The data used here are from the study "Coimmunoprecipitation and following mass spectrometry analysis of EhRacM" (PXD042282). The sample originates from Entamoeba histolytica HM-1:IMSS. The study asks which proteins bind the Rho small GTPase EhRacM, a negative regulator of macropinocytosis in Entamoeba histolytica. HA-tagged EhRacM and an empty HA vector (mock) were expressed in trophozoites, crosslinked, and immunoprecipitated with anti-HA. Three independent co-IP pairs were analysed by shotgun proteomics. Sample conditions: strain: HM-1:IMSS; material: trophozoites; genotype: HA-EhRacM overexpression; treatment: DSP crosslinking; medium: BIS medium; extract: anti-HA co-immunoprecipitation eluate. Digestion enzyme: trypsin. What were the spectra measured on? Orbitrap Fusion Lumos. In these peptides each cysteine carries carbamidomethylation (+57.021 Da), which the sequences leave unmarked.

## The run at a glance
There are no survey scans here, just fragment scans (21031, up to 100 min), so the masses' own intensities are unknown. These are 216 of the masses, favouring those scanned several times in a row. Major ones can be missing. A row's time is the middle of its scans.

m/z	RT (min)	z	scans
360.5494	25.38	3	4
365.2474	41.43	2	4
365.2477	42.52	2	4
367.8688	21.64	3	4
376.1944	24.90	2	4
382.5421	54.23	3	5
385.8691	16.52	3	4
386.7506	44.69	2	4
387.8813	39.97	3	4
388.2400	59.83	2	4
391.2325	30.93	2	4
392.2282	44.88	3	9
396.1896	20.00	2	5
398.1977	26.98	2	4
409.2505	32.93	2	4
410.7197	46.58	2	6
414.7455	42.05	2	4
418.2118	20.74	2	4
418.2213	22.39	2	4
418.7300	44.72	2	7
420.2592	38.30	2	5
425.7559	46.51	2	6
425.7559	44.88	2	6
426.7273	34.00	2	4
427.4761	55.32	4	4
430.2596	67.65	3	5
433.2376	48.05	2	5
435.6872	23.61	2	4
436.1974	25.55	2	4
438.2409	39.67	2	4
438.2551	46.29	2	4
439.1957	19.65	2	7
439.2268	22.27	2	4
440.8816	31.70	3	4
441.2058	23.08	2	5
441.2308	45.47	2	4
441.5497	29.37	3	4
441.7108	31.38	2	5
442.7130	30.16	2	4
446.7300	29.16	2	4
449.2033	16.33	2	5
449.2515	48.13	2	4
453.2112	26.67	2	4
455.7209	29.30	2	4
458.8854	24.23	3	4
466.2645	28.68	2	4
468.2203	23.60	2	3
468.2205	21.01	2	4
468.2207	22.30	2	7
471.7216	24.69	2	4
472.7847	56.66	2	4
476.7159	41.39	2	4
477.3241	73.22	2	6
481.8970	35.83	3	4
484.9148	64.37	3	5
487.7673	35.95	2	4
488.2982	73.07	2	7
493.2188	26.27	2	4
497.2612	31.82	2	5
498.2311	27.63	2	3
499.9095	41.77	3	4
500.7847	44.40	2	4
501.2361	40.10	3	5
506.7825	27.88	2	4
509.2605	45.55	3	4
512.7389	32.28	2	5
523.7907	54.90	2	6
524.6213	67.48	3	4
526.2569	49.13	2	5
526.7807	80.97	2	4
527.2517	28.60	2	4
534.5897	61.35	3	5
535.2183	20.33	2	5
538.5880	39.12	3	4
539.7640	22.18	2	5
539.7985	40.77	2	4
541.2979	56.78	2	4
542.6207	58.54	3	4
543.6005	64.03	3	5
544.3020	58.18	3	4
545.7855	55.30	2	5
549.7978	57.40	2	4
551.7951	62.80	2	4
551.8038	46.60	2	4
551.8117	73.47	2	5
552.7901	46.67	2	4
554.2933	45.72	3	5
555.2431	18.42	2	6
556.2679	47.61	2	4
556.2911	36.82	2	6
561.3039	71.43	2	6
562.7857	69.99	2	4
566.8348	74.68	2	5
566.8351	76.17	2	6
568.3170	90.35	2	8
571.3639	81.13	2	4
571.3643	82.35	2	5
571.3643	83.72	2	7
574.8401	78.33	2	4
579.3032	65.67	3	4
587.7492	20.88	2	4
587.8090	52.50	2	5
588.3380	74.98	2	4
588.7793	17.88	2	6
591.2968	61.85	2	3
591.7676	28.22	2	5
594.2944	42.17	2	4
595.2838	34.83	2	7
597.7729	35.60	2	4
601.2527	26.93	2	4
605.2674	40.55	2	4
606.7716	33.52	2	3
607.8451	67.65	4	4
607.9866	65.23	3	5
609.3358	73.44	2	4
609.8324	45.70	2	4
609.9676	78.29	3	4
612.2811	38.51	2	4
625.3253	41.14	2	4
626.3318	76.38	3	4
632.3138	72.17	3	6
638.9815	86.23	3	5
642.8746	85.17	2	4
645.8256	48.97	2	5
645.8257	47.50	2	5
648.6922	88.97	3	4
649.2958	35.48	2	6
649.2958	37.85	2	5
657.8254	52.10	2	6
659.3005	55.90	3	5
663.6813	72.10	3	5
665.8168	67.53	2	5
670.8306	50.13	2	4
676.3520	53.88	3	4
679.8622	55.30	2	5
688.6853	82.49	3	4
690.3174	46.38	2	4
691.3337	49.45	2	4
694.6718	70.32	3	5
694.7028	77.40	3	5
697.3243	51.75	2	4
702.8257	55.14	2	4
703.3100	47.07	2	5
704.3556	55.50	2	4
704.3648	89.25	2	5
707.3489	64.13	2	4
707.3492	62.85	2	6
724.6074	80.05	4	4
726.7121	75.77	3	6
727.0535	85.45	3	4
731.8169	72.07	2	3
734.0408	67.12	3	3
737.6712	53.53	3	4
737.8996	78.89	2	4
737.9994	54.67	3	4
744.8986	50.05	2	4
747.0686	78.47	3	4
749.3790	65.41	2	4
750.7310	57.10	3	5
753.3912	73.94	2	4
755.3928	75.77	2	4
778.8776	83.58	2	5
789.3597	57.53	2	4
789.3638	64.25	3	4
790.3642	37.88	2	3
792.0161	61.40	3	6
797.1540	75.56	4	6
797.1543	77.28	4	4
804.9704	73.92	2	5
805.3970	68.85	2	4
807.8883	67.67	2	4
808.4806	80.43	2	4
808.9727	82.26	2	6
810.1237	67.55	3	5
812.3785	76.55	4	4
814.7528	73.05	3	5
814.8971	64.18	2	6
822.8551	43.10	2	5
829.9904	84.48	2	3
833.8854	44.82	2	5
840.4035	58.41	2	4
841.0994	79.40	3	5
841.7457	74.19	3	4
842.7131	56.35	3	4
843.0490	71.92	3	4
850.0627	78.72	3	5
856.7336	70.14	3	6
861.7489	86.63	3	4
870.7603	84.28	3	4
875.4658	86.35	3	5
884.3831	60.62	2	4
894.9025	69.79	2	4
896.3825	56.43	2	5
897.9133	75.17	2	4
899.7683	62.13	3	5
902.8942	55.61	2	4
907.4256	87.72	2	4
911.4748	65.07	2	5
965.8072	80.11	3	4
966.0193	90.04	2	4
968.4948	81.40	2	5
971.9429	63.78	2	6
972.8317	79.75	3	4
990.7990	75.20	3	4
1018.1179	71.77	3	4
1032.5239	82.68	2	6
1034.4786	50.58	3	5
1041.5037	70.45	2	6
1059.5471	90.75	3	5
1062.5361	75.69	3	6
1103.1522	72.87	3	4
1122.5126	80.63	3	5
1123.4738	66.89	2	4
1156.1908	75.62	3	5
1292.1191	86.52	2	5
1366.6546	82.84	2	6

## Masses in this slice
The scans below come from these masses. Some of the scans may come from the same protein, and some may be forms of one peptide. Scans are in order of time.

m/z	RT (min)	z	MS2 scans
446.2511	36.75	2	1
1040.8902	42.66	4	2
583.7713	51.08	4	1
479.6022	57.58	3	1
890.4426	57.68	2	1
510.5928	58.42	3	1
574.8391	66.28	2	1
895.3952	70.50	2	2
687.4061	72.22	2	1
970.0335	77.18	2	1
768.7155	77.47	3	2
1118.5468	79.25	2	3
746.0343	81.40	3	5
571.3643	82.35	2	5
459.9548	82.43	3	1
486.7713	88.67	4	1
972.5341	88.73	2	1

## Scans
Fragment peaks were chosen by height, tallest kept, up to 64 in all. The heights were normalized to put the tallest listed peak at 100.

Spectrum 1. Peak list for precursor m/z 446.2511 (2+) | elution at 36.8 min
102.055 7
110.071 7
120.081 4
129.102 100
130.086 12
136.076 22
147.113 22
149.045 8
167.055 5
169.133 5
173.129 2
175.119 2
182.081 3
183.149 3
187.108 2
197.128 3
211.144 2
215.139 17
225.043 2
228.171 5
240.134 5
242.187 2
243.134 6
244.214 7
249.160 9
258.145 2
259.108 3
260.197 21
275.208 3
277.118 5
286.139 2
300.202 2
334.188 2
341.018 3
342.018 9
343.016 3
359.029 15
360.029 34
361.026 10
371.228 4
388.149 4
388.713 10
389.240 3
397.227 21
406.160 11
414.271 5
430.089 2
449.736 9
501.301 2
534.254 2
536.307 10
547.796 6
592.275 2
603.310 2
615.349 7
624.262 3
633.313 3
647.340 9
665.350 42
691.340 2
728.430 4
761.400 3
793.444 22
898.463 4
Identified fragments: 129.102 y1-H2O+; 130.086 y1-NH3+; 136.076 imm. Y; 147.113 y1+; 242.187 y2-H2O+; 249.160 a2+; 260.197 y2+; 414.271 y4+; 501.301 y5+; 615.349 y6+; 728.430 y7+
ID: YLNSPGIK
Match confidence: high, 95%
Source protein: Proteasome regulatory subunit, putative (EHI_074770, C4M9F1)
Probable second peptide in the scan: VKEFELK, 2+, precursor 446.76. Ions: 228.171 b2+; 389.240 y3+; 536.307 y4+; 665.350 y5+; 793.444 y6+

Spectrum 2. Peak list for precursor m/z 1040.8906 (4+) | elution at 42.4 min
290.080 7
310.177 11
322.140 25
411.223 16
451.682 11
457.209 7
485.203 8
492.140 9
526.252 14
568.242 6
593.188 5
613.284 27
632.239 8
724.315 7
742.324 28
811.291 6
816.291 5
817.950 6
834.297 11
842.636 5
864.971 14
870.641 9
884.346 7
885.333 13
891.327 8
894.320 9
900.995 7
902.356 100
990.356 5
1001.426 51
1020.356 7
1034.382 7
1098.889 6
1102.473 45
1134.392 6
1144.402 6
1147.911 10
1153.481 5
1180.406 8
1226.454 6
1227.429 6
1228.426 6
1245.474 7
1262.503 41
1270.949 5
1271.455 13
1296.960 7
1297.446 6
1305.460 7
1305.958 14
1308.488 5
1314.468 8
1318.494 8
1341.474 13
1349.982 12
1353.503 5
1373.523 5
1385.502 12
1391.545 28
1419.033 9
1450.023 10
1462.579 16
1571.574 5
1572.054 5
Identified fragments: none made
ID: unassigned

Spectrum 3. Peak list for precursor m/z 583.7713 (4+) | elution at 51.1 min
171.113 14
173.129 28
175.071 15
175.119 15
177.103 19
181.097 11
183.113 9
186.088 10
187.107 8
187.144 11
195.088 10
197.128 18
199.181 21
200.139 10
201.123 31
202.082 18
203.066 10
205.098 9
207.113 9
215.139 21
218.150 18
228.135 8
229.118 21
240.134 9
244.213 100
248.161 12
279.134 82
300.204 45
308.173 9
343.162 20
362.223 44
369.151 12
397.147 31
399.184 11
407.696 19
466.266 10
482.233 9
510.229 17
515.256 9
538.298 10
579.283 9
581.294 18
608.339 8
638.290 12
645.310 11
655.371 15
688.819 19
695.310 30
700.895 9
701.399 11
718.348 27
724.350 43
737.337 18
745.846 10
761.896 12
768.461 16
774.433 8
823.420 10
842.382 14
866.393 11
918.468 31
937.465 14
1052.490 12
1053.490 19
Identified fragments: 175.071 a2+; 200.139 y2-H2O+; 201.123 y2-NH3+; 203.066 b2+; 218.150 y2+; 308.173 int GHI; 369.151 a4+; 397.147 b4+; 466.266 y4+; 482.233 a5+; 510.229 b5+; 515.256 y9-NH3++; 579.283 y10-H2O++; 581.294 y5+; 638.290 b6+; 645.310 y11++; 688.819 y12++; 695.310 b7+; 718.348 y6+; 737.337 y13-NH3++; 745.846 y13++; 842.382 b8+; 918.468 y8+
ID: SDGHIQGFNSNEQSLHDFTAK
Match confidence: very high, 99%
Source protein: Alpha-amylase, putative (EHI_153100, C4LSA2)

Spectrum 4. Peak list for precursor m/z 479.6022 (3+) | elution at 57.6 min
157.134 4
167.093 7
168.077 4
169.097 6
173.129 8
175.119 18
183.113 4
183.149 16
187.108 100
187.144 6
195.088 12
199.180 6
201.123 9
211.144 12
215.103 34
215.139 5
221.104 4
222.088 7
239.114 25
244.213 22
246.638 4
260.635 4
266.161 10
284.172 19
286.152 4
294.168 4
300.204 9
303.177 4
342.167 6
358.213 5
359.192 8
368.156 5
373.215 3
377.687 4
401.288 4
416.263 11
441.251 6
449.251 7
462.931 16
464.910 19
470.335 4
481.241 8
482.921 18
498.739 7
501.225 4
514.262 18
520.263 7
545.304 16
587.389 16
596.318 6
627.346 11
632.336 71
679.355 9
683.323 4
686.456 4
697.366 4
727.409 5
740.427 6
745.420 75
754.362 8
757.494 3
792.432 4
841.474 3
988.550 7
Identified fragments: 221.104 b2-H2O+; 239.114 b2+; 266.161 y2-H2O+; 284.172 y2+; 449.251 b4+; 514.262 y4+; 596.318 b5+; 627.346 y5+; 679.355 b6-H2O+; 697.366 b6+; 740.427 y6+; 792.432 b7-H2O+; 841.474 y7+; 988.550 y8+
ID: THPIFTLITEHK
Match confidence: very high, 99%
Source protein: Uncharacterized protein (EHI_125940, C4LVX9)

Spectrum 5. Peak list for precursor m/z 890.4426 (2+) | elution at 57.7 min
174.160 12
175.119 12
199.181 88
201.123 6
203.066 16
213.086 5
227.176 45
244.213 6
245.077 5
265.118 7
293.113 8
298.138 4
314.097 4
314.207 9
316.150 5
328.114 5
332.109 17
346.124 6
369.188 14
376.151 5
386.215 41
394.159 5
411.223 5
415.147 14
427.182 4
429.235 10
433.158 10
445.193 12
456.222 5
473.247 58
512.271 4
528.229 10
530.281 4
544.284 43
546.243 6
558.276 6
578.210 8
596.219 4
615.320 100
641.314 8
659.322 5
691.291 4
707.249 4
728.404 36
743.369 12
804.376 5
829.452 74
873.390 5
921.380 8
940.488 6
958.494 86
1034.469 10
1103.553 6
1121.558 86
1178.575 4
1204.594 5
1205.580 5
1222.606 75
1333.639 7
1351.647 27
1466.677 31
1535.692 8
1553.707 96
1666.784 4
Identified fragments: 175.119 y1+; 199.181 a2+; 201.123 int LS; 203.066 int SD; 227.176 b2+; 245.077 int DE; 265.118 int TY; 293.113 int YE; 298.138 int LSD-H2O; 314.097 int SDE-H2O; 314.207 b3+; 316.150 int LSD; 328.114 int DET-H2O; 332.109 int SDE; 346.124 int DET; 369.188 y3-NH3+; 376.151 int ETY-H2O; 386.215 y3+; 394.159 int ETY; 411.223 b4-H2O+; 429.235 b4+; 433.158 int SDET; 445.193 int LSDE; 456.222 y4-NH3+; 473.247 y4+; 530.281 a5+; 544.284 y5+; 558.276 b5+; 615.320 y6+; 641.314 b6-H2O+; 659.322 b6+; 728.404 y7+; 804.376 b7-H2O+; 829.452 y8+; 940.488 y9-H2O+; 958.494 y9+; 1034.469 b9-H2O+; 1103.553 y10-H2O+; 1121.558 y10+; 1204.594 y11-H2O+; 1205.580 y11-NH3+; 1222.606 y11+; 1333.639 y12-H2O+; 1351.647 y12+; 1466.677 y13+; 1535.692 y14-H2O+; 1553.707 y14+; 1666.784 y15+
ID: LLSDETYETIAASPNR
Match confidence: very high, 99%
Source protein: Uncharacterized protein (EHI_125940, C4LVX9)

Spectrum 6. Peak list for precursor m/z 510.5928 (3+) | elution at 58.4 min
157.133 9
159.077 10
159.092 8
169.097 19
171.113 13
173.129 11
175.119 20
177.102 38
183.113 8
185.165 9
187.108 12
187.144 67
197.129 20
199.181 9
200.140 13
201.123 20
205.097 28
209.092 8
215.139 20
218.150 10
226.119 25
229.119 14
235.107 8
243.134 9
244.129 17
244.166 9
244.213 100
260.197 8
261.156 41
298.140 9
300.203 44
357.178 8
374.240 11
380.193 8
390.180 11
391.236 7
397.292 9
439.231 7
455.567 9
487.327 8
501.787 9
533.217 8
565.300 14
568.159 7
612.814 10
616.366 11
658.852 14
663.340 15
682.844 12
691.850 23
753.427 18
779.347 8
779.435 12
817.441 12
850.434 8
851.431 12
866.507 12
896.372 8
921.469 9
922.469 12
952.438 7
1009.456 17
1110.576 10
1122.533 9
Identified fragments: 177.102 a2+; 205.097 b2+; 244.129 y2-NH3+; 244.166 y4++; 261.156 y2+; 374.240 y3+; 380.193 int ELH; 487.327 y4+; 612.814 y10++; 616.366 y5+; 663.340 y11++; 682.844 y12-H2O++; 691.850 y12++; 753.427 y6+; 866.507 y7+; 1110.576 y9+
ID: FGTNDELHELINK
Match confidence: very high, 99%
Source protein: Alpha-amylase, putative (EHI_153100, C4LSA2)

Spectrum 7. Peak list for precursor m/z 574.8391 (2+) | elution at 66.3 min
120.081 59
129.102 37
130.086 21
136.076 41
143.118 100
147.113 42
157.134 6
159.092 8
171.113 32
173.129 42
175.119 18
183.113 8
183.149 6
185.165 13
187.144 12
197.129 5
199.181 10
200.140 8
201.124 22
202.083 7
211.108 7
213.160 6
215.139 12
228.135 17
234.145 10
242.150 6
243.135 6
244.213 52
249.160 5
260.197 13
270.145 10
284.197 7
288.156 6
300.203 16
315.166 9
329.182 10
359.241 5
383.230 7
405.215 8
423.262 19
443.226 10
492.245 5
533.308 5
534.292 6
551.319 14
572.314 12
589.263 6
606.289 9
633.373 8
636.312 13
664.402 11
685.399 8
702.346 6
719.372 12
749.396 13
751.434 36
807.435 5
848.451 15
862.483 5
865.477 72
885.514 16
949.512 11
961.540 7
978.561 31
Identified fragments: 129.102 y1-H2O+; 130.086 y1-NH3+; 136.076 imm. Y; 143.118 a2+; 147.113 y1+; 171.113 b2+; 173.129 int SL-CO; 183.113 int SL-H2O; 200.140 int IN-CO; 201.124 int SL; 202.083 int NS; 228.135 int IN; 242.150 int LQ; 260.197 y2+; 284.197 b3+; 315.166 int INS; 329.182 int SLQ; 405.215 int LQY; 423.262 y3+; 443.226 int NSLQ; 492.245 int SLQY; 533.308 y4-H2O+; 534.292 y4-NH3+; 551.319 y4+; 664.402 y5+; 751.434 y6+; 848.451 y7-NH3+; 865.477 y7+; 961.540 y8-NH3+; 978.561 y8+
ID: GIINSLQYIK
Match confidence: very high, 99%
Source protein: Alpha-amylase, putative (EHI_153100, C4LSA2)

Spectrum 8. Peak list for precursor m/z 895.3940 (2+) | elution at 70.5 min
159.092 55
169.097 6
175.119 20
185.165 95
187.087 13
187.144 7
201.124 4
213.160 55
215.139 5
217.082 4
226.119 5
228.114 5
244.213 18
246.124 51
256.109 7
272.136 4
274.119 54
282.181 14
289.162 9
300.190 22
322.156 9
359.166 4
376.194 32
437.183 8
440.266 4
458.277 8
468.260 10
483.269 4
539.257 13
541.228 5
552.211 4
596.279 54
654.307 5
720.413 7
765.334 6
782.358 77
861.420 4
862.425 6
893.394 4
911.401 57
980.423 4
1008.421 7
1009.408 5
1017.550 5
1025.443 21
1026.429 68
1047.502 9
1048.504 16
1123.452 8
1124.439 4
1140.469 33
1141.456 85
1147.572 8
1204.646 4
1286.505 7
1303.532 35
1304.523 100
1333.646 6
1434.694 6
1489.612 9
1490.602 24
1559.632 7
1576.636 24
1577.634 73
Identified fragments: 159.092 imm. W; 175.119 y1+; 185.165 a2+; 213.160 b2+; 246.124 int SW-CO; 256.109 int SW-H2O; 272.136 y2-NH3+; 274.119 int SW; 282.181 b3-H2O+; 289.162 y2+; 300.190 b3+; 359.166 y3-NH3+; 376.194 y3+; 437.183 int SWY; 468.260 b4-H2O+; 539.257 y4+; 552.211 int SWYD; 596.279 y5+; 765.334 y6-NH3+; 782.358 y6+; 893.394 y7-H2O+; 911.401 y7+; 1009.408 y8-NH3+; 1026.429 y8+; 1123.452 y9-H2O+; 1124.439 y9-NH3+; 1141.456 y9+; 1286.505 y10-H2O+; 1304.523 y10+; 1490.602 y11+; 1559.632 y12-H2O+; 1577.634 y12+
ID: LVSWYDN(+0.98)EWGYSNR
Match confidence: very high, 99%
Source protein: Glyceraldehyde-3-phosphate dehydrogenase (EHI_008200, C4LVR9)

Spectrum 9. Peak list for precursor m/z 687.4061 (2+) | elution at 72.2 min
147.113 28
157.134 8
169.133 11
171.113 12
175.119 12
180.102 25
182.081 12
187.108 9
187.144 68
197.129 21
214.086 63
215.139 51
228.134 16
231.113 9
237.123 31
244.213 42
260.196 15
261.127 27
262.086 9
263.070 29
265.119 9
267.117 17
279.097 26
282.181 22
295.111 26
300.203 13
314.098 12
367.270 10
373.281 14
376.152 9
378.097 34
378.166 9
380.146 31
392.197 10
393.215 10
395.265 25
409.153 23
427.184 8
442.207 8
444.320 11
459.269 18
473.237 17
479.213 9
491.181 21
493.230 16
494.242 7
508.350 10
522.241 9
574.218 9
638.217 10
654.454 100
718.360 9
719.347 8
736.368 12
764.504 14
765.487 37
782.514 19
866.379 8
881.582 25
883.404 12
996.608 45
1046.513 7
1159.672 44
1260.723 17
Identified fragments: 147.113 y1+; 187.144 a2+; 197.129 b2-H2O+; 215.139 b2+; 260.196 y2+; 282.181 int PLA; 373.281 y3+; 378.166 int YDV; 380.146 int TYD; 395.265 int PLAI; 444.320 y4+; 479.213 int TYDV; 493.230 b4+; 508.350 int PLAII; 654.454 y6+; 765.487 y7-NH3+; 782.514 y7+; 881.582 y8+; 996.608 y9+; 1159.672 y10+; 1260.723 y11+
ID: ITYDVQPLAIIK
Match confidence: very high, 99%
Source protein: Proteasome regulatory subunit, putative (EHI_074770, C4M9F1)

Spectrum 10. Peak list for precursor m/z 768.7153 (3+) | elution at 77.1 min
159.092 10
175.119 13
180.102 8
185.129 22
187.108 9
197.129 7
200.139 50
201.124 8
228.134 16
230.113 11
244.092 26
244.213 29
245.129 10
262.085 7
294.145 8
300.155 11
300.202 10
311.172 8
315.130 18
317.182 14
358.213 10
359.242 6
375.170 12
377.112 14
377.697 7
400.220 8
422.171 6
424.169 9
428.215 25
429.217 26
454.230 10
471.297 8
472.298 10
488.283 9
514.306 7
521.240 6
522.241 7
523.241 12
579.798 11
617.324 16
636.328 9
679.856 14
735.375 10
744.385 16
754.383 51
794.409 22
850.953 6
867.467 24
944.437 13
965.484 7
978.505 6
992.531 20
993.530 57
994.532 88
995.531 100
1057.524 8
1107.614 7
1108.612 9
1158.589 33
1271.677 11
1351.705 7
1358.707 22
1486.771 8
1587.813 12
Identified fragments: 175.119 y1+; 185.129 int AL; 200.139 a2+; 201.124 int SL; 228.134 b2+; 230.113 int TQ; 262.085 int M(+15.99)N; 311.172 b3-CH4SO+; 359.242 y3+; 375.170 b3+; 377.112 int M(+15.99)ND; 377.697 y6++; 488.283 y4+; 579.798 y9++; 617.324 y5+; 679.856 y11++; 735.375 y12-NH3++; 754.383 y6+; 794.409 y13++; 850.953 y14++; 867.467 y7+; 965.484 y16++; 978.505 y8-NH3+; 995.531 y8+; 1158.589 y9+; 1271.677 y10+; 1358.707 y11+; 1486.771 y12+; 1587.813 y13+
ID: NLM(+15.99)NDLTQSLYQIHEEALR
Match confidence: very high, 99%
Source protein: Proteasome regulatory subunit, putative (EHI_074770, C4M9F1)

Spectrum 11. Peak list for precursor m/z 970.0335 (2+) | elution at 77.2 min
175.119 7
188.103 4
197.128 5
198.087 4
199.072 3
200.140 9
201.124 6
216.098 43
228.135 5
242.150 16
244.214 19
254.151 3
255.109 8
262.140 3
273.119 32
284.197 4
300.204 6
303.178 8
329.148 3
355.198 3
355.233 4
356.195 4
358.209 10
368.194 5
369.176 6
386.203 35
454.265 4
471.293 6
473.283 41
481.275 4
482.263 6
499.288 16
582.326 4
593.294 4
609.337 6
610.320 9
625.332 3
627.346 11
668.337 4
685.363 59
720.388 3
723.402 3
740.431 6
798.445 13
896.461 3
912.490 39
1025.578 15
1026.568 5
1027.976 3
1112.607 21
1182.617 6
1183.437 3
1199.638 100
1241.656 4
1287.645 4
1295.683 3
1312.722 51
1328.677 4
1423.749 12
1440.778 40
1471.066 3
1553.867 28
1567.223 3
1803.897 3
Identified fragments: 175.119 y1+; 188.103 a2+; 198.087 b2-H2O+; 199.072 b2-NH3+; 200.140 int IN-CO; 201.124 int IS; 216.098 b2+; 228.135 int IN; 242.150 int LQ; 255.109 b3-H2O+; 273.119 b3+; 284.197 int GLL; 303.178 y2+; 355.233 int LLQ; 358.209 a4+; 368.194 b4-H2O+; 369.176 b4-NH3+; 386.203 b4+; 471.293 a5+; 473.283 y4+; 481.275 b5-H2O+; 482.263 b5-NH3+; 499.288 b5+; 609.337 b6-H2O+; 610.320 b6-NH3+; 627.346 b6+; 668.337 y6-NH3+; 685.363 y6+; 723.402 b7-NH3+; 740.431 b7+; 798.445 y7+; 912.490 y8+; 1025.578 y9+; 1112.607 y10+; 1182.617 y11-NH3+; 1199.638 y11+; 1312.722 y12+; 1423.749 y13-NH3+; 1440.778 y13+; 1553.867 y14+
ID: NTGLLQISSINLPDGIQR
Match confidence: very high, 99%
Source protein: Exosome complex exonuclease RRP4, putative (EHI_163510, C4M3T2)

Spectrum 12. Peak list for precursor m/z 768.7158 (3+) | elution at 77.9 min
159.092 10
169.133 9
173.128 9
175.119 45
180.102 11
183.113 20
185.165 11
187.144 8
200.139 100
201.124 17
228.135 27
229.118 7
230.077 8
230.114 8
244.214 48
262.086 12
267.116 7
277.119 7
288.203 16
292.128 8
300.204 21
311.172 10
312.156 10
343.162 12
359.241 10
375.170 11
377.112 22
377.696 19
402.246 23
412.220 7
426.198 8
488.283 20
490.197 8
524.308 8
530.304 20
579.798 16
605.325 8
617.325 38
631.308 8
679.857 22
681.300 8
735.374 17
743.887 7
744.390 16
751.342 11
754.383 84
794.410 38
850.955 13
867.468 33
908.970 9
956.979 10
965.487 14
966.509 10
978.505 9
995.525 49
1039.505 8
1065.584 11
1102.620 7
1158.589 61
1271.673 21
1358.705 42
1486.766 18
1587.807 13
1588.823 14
The same precursor as scan 10. Shared peaks include that scan's y10+, y11+, y11++, y12+, y13+, y13++, y14++ and y16++.
Identified fragments: 173.128 int SL-CO; 175.119 y1+; 183.113 int SL-H2O; 200.139 a2+; 201.124 int SL; 228.135 b2+; 229.118 int DL; 230.077 int ND; 230.114 int TQ; 262.086 int M(+15.99)N; 288.203 y2+; 292.128 int YQ; 311.172 b3-CH4SO+; 343.162 int NDL; 359.241 y3+; 375.170 b3+; 377.112 int M(+15.99)ND; 377.696 y6++; 488.283 y4+; 490.197 int LM(+15.99)ND; 579.798 y9++; 617.325 y5+; 679.857 y11++; 735.374 y12-NH3++; 743.887 y12++; 754.383 y6+; 794.410 y13++; 850.955 y14++; 867.468 y7+; 956.979 y16-NH3++; 965.487 y16++; 978.505 y8-NH3+; 995.525 y8+; 1158.589 y9+; 1271.673 y10+; 1358.705 y11+; 1486.766 y12+; 1587.807 y13+; 1588.823 y13+ iso1
ID: NLM(+15.99)NDLTQSLYQIHEEALR
Match confidence: very high, 99%
Source protein: Proteasome regulatory subunit, putative (EHI_074770, C4M9F1)

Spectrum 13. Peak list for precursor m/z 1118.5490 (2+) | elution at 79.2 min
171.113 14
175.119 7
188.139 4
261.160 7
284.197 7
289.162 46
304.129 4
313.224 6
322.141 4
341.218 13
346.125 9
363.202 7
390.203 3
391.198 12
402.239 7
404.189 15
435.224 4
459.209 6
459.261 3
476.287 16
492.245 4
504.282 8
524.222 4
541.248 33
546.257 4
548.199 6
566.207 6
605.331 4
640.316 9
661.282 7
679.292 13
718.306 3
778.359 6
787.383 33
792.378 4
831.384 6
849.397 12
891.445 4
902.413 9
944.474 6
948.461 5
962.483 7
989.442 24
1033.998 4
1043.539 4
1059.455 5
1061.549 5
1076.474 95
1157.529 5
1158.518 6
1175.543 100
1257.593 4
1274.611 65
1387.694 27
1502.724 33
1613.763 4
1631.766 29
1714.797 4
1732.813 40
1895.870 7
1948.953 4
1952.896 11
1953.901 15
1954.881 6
Identified fragments: 171.113 b2+; 175.119 y1+; 284.197 b3+; 289.162 y2+; 304.129 int GYT-H2O; 313.224 a4+; 322.141 int GYT; 341.218 b4+; 346.125 int TED; 404.189 y3+; 435.224 int LGYT; 459.209 int TEDL; 476.287 a5+; 504.282 b5+; 524.222 y4-NH3+; 541.248 y4+; 605.331 b6+; 640.316 y5+; 787.383 y6+; 831.384 b8-H2O+; 849.397 b8+; 902.413 y7+; 944.474 b9-H2O+; 962.483 b9+; 989.442 y8+; 1043.539 b10-H2O+; 1059.455 y9-NH3+; 1061.549 b10+; 1076.474 y9+; 1157.529 y10-H2O+; 1158.518 y10-NH3+; 1175.543 y10+; 1257.593 y11-NH3+; 1274.611 y11+; 1387.694 y12+; 1502.724 y13+; 1613.763 y14-H2O+; 1631.766 y14+; 1714.797 y15-H2O+; 1732.813 y15+; 1895.870 y16+; 1952.896 y17+; 1953.901 y17+ iso1
ID: GILGYTEDLVVSSDFVHDNR
Match confidence: very high, 99%
Source protein: Glyceraldehyde-3-phosphate dehydrogenase (EHI_008200, C4LVR9)

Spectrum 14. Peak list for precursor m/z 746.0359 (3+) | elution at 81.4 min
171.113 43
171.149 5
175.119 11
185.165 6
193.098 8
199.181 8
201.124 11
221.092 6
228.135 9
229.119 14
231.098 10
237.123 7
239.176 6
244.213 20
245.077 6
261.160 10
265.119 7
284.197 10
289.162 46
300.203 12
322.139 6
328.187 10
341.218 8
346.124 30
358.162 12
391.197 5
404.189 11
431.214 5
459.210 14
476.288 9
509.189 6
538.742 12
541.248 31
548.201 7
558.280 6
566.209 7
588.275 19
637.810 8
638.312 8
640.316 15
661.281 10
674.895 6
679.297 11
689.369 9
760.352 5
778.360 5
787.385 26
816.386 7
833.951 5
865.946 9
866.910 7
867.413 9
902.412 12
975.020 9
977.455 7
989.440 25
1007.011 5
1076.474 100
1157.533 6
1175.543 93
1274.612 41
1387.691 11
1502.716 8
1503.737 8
The same neutral mass as scan 13, at another charge, but 2 min later. Recurring here: that scan's y6+, y7+, y8+, y9+, y10+, y11+, y12+ and y13+.
Identified fragments: 171.113 b2+; 175.119 y1+; 193.098 int GY-CO; 201.124 int DL-CO; 221.092 int GY; 229.119 int DL; 231.098 int TE; 237.123 int YT-CO; 245.077 int ED; 265.119 int YT; 284.197 b3+; 289.162 y2+; 322.139 int GYT; 328.187 int DLV; 341.218 b4+; 346.124 int TED; 358.162 int EDL; 404.189 y3+; 459.210 int TEDL; 509.189 int YTED; 538.742 y9++; 541.248 y4+; 588.275 y10++; 637.810 y11++; 638.312 y11++ iso1; 640.316 y5+; 787.385 y6+; 816.386 y14++; 866.910 y15++; 867.413 y15++ iso1; 902.412 y7+; 989.440 y8+; 1076.474 y9+; 1157.533 y10-H2O+; 1175.543 y10+; 1274.612 y11+; 1387.691 y12+; 1502.716 y13+
ID: GILGYTEDLVVSSDFVHDNR
Match confidence: very high, 99%
Source protein: Glyceraldehyde-3-phosphate dehydrogenase (EHI_008200, C4LVR9)

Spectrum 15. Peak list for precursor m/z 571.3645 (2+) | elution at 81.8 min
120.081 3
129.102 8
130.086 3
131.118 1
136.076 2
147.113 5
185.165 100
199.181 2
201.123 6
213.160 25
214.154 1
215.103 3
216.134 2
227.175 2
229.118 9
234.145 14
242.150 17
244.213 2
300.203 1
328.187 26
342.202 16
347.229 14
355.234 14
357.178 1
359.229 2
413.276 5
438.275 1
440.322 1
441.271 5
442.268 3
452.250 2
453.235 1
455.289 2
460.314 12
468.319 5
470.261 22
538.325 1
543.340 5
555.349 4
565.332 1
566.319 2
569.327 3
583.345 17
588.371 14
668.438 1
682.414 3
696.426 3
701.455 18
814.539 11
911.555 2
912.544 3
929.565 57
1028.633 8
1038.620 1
Identified fragments: 129.102 y1-H2O+; 130.086 y1-NH3+; 147.113 y1+; 185.165 a2+; 199.181 int LI-CO; 201.123 int IS; 213.160 b2+; 214.154 int IQ-CO; 215.103 int VD; 216.134 y2-H2O+; 227.175 int LI; 229.118 int DL; 234.145 y2+; 242.150 int IQ; 328.187 b3+; 342.202 int DLI; 347.229 y3+; 355.234 int LIQ; 413.276 a4+; 441.271 b4+; 442.268 int QIIS; 460.314 y4+; 468.319 int LIQI; 470.261 int DLIQ; 588.371 y5+; 682.414 b6+; 701.455 y6+; 814.539 y7+; 911.555 y8-H2O+; 912.544 y8-NH3+; 929.565 y8+; 1028.633 y9+
ID: LVDLIQIISK
Match confidence: very high, 99%
Source protein: Glyceraldehyde-3-phosphate dehydrogenase (EHI_008200, C4LVR9)

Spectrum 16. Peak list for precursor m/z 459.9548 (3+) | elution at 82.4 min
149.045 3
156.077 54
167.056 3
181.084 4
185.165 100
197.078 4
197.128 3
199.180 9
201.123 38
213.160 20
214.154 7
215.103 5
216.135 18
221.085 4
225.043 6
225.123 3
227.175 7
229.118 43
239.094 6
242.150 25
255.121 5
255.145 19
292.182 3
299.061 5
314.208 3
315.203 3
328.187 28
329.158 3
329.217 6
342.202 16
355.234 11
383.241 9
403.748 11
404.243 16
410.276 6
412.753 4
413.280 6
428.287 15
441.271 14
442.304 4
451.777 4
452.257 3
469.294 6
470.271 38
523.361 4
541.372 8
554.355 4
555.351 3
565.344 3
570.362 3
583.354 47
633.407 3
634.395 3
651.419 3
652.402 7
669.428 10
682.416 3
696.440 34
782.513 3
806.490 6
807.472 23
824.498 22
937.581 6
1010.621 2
Compared with scan 15, this peptide measures about 236.13 Da heavier. The peaks in common include that scan's b2+, b3+, b4+ and b6+. Shifted by that mass: that scan's y1+ to 383.241 (y3+ here), y2+ to 470.271 (y4+ here), y3+ to 583.354 (y5+ here), y4+ to 696.440 (y6+ here), y5+ to 824.498 (y7+ here).
Identified fragments: 156.077 y1+; 185.165 a2+; 199.180 int LI-CO; 201.123 int IS; 213.160 b2+; 214.154 int IQ-CO; 215.103 int VD; 216.135 int SK; 227.175 int LI; 229.118 int DL; 242.150 int IQ; 255.145 y2+; 292.182 y5++; 314.208 int IIS; 315.203 int SKV; 328.187 b3+; 329.217 int ISK; 342.202 int DLI; 355.234 int LIQ; 383.241 y3+; 403.748 y7-H2O++; 404.243 y7-NH3++; 412.753 y7++; 428.287 int ISKV; 441.271 b4+; 442.304 int IISK; 452.257 y4-H2O+; 469.294 y8++; 470.271 y4+; 554.355 b5+; 565.344 y5-H2O+; 583.354 y5+; 682.416 b6+; 696.440 y6+; 806.490 y7-H2O+; 807.472 y7-NH3+; 824.498 y7+; 937.581 y8+
ID: LVDLIQIISKVH
Match confidence: very high, 99%
Source protein: Glyceraldehyde-3-phosphate dehydrogenase (EHI_008200, C4LVR9)

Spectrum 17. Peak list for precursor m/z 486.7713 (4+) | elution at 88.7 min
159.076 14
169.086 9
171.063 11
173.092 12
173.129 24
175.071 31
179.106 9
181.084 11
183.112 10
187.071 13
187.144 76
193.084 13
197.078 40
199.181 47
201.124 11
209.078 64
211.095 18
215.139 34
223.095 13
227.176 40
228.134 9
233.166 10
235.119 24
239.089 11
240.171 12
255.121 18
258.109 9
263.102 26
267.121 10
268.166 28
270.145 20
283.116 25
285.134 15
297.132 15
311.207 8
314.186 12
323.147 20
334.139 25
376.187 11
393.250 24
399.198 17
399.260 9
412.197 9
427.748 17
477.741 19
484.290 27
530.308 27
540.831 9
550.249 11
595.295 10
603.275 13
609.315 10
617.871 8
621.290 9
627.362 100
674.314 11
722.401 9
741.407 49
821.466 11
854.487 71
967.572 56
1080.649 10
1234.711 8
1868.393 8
Identified fragments: 175.071 b2+; 258.109 int DAA; 270.145 b3-H2O+; 314.186 y5++; 334.139 int FDA; 376.187 int IFD; 393.250 y3+; 399.260 int ATIL; 427.748 y7++; 484.290 y8++; 530.308 y4+; 540.831 y9++; 550.249 b5+; 603.275 b6-H2O+; 617.871 y11-H2O++; 621.290 b6+; 627.362 y5+; 674.314 b7-H2O+; 741.407 y6+; 854.487 y7+; 967.572 y8+; 1080.649 y9+
ID: SSIFDAAATILLNPHFVK
Match confidence: very high, 99%
Source protein: Glyceraldehyde-3-phosphate dehydrogenase (EHI_008200, C4LVR9)

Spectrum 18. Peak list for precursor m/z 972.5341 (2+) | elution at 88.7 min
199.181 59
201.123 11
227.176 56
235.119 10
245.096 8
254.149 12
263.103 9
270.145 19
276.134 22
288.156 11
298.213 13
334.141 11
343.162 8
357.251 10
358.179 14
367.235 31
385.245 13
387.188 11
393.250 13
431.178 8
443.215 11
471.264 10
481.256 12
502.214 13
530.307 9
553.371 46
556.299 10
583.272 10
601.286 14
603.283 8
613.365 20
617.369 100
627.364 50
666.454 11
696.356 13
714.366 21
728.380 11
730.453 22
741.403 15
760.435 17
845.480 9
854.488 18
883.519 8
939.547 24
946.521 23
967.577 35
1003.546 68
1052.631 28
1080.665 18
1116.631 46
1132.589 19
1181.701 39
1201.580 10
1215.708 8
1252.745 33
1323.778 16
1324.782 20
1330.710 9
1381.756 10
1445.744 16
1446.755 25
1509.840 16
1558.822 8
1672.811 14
The same neutral mass as scan 17, in a different charge state and at about the same time. Shared peaks include scan 17's y3+, y4+, y5+, y6+, y7+, y8+ and y9+.
Identified fragments: 270.145 b3-H2O+; 288.156 b3+; 334.141 int FDA; 393.250 y3+; 481.256 int PHFV; 530.307 y4+; 603.283 b6-H2O+; 627.364 y5+; 741.403 y6+; 854.488 y7+; 967.577 y8+; 1080.665 y9+; 1181.701 y10+; 1252.745 y11+; 1323.778 y12+; 1324.782 y12+ iso1; 1509.840 y14+
ID: SSIFDAAATILLNPHFVK
Match confidence: very high, 99%
Source protein: Glyceraldehyde-3-phosphate dehydrogenase (EHI_008200, C4LVR9)
Probable second peptide in the scan: LIASIDDVLGTDIPM(+15.99)LLK, 2+, precursor 972.04. Ions: 227.176 b2+; 298.213 b3+; 385.245 b4+; 617.369 y5+; 728.380 b7+; 730.453 y6+; 845.480 y7+; 1003.546 y9+; 1116.631 y10+; 1215.708 y11+

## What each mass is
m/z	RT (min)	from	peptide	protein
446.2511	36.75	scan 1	YLNSPGIK	Proteasome regulatory subunit, putative (C4M9F1)
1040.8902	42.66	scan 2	unlabelled	-
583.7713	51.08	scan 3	SDGHIQGFNSNEQSLHDFTAK	Alpha-amylase, putative (C4LSA2)
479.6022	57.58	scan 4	THPIFTLITEHK	Uncharacterized protein (C4LVX9)
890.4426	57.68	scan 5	LLSDETYETIAASPNR	Uncharacterized protein (C4LVX9)
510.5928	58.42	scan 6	FGTNDELHELINK	Alpha-amylase, putative (C4LSA2)
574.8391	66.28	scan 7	GIINSLQYIK	Alpha-amylase, putative (C4LSA2)
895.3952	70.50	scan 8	LVSWYDN(+0.98)EWGYSNR	Glyceraldehyde-3-phosphate dehydrogenase (C4LVR9)
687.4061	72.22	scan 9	ITYDVQPLAIIK	Proteasome regulatory subunit, putative (C4M9F1)
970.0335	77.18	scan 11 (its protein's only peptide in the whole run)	NTGLLQISSINLPDGIQR	Exosome complex exonuclease RRP4, putative (C4M3T2) (rests on one peptide)
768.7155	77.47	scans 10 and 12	NLM(+15.99)NDLTQSLYQIHEEALR	Proteasome regulatory subunit, putative (C4M9F1)
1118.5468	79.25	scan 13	GILGYTEDLVVSSDFVHDNR	Glyceraldehyde-3-phosphate dehydrogenase (C4LVR9)
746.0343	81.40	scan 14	GILGYTEDLVVSSDFVHDNR	Glyceraldehyde-3-phosphate dehydrogenase (C4LVR9)
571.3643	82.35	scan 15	LVDLIQIISK	Glyceraldehyde-3-phosphate dehydrogenase (C4LVR9)
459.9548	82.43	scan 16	LVDLIQIISKVH	Glyceraldehyde-3-phosphate dehydrogenase (C4LVR9)
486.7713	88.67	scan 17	SSIFDAAATILLNPHFVK	Glyceraldehyde-3-phosphate dehydrogenase (C4LVR9)
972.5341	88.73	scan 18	SSIFDAAATILLNPHFVK	Glyceraldehyde-3-phosphate dehydrogenase (C4LVR9)

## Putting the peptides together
- Scans 1, 9, 10 and 12: 3 peptides of Proteasome regulatory subunit, putative (EHI_074770, C4M9F1). These scans cover residues 24-31, 68-86 and 97-108 of its 191 residues.
- Scans 3, 6 and 7: 3 peptides of Alpha-amylase, putative (EHI_153100, C4LSA2). These scans cover residues 58-67, 105-117 and 373-393 of its 473 residues.
- Scans 4 and 5: 2 peptides of Uncharacterized protein (EHI_125940, C4LVX9). These scans cover residues 8-23 and 99-110 of its 248 residues.
- Scans 8, 13, 14, 15, 16, 17 and 18: 5 peptides of Glyceraldehyde-3-phosphate dehydrogenase (EHI_008200, C4LVR9). These scans cover residues 271-334 of its 334 residues.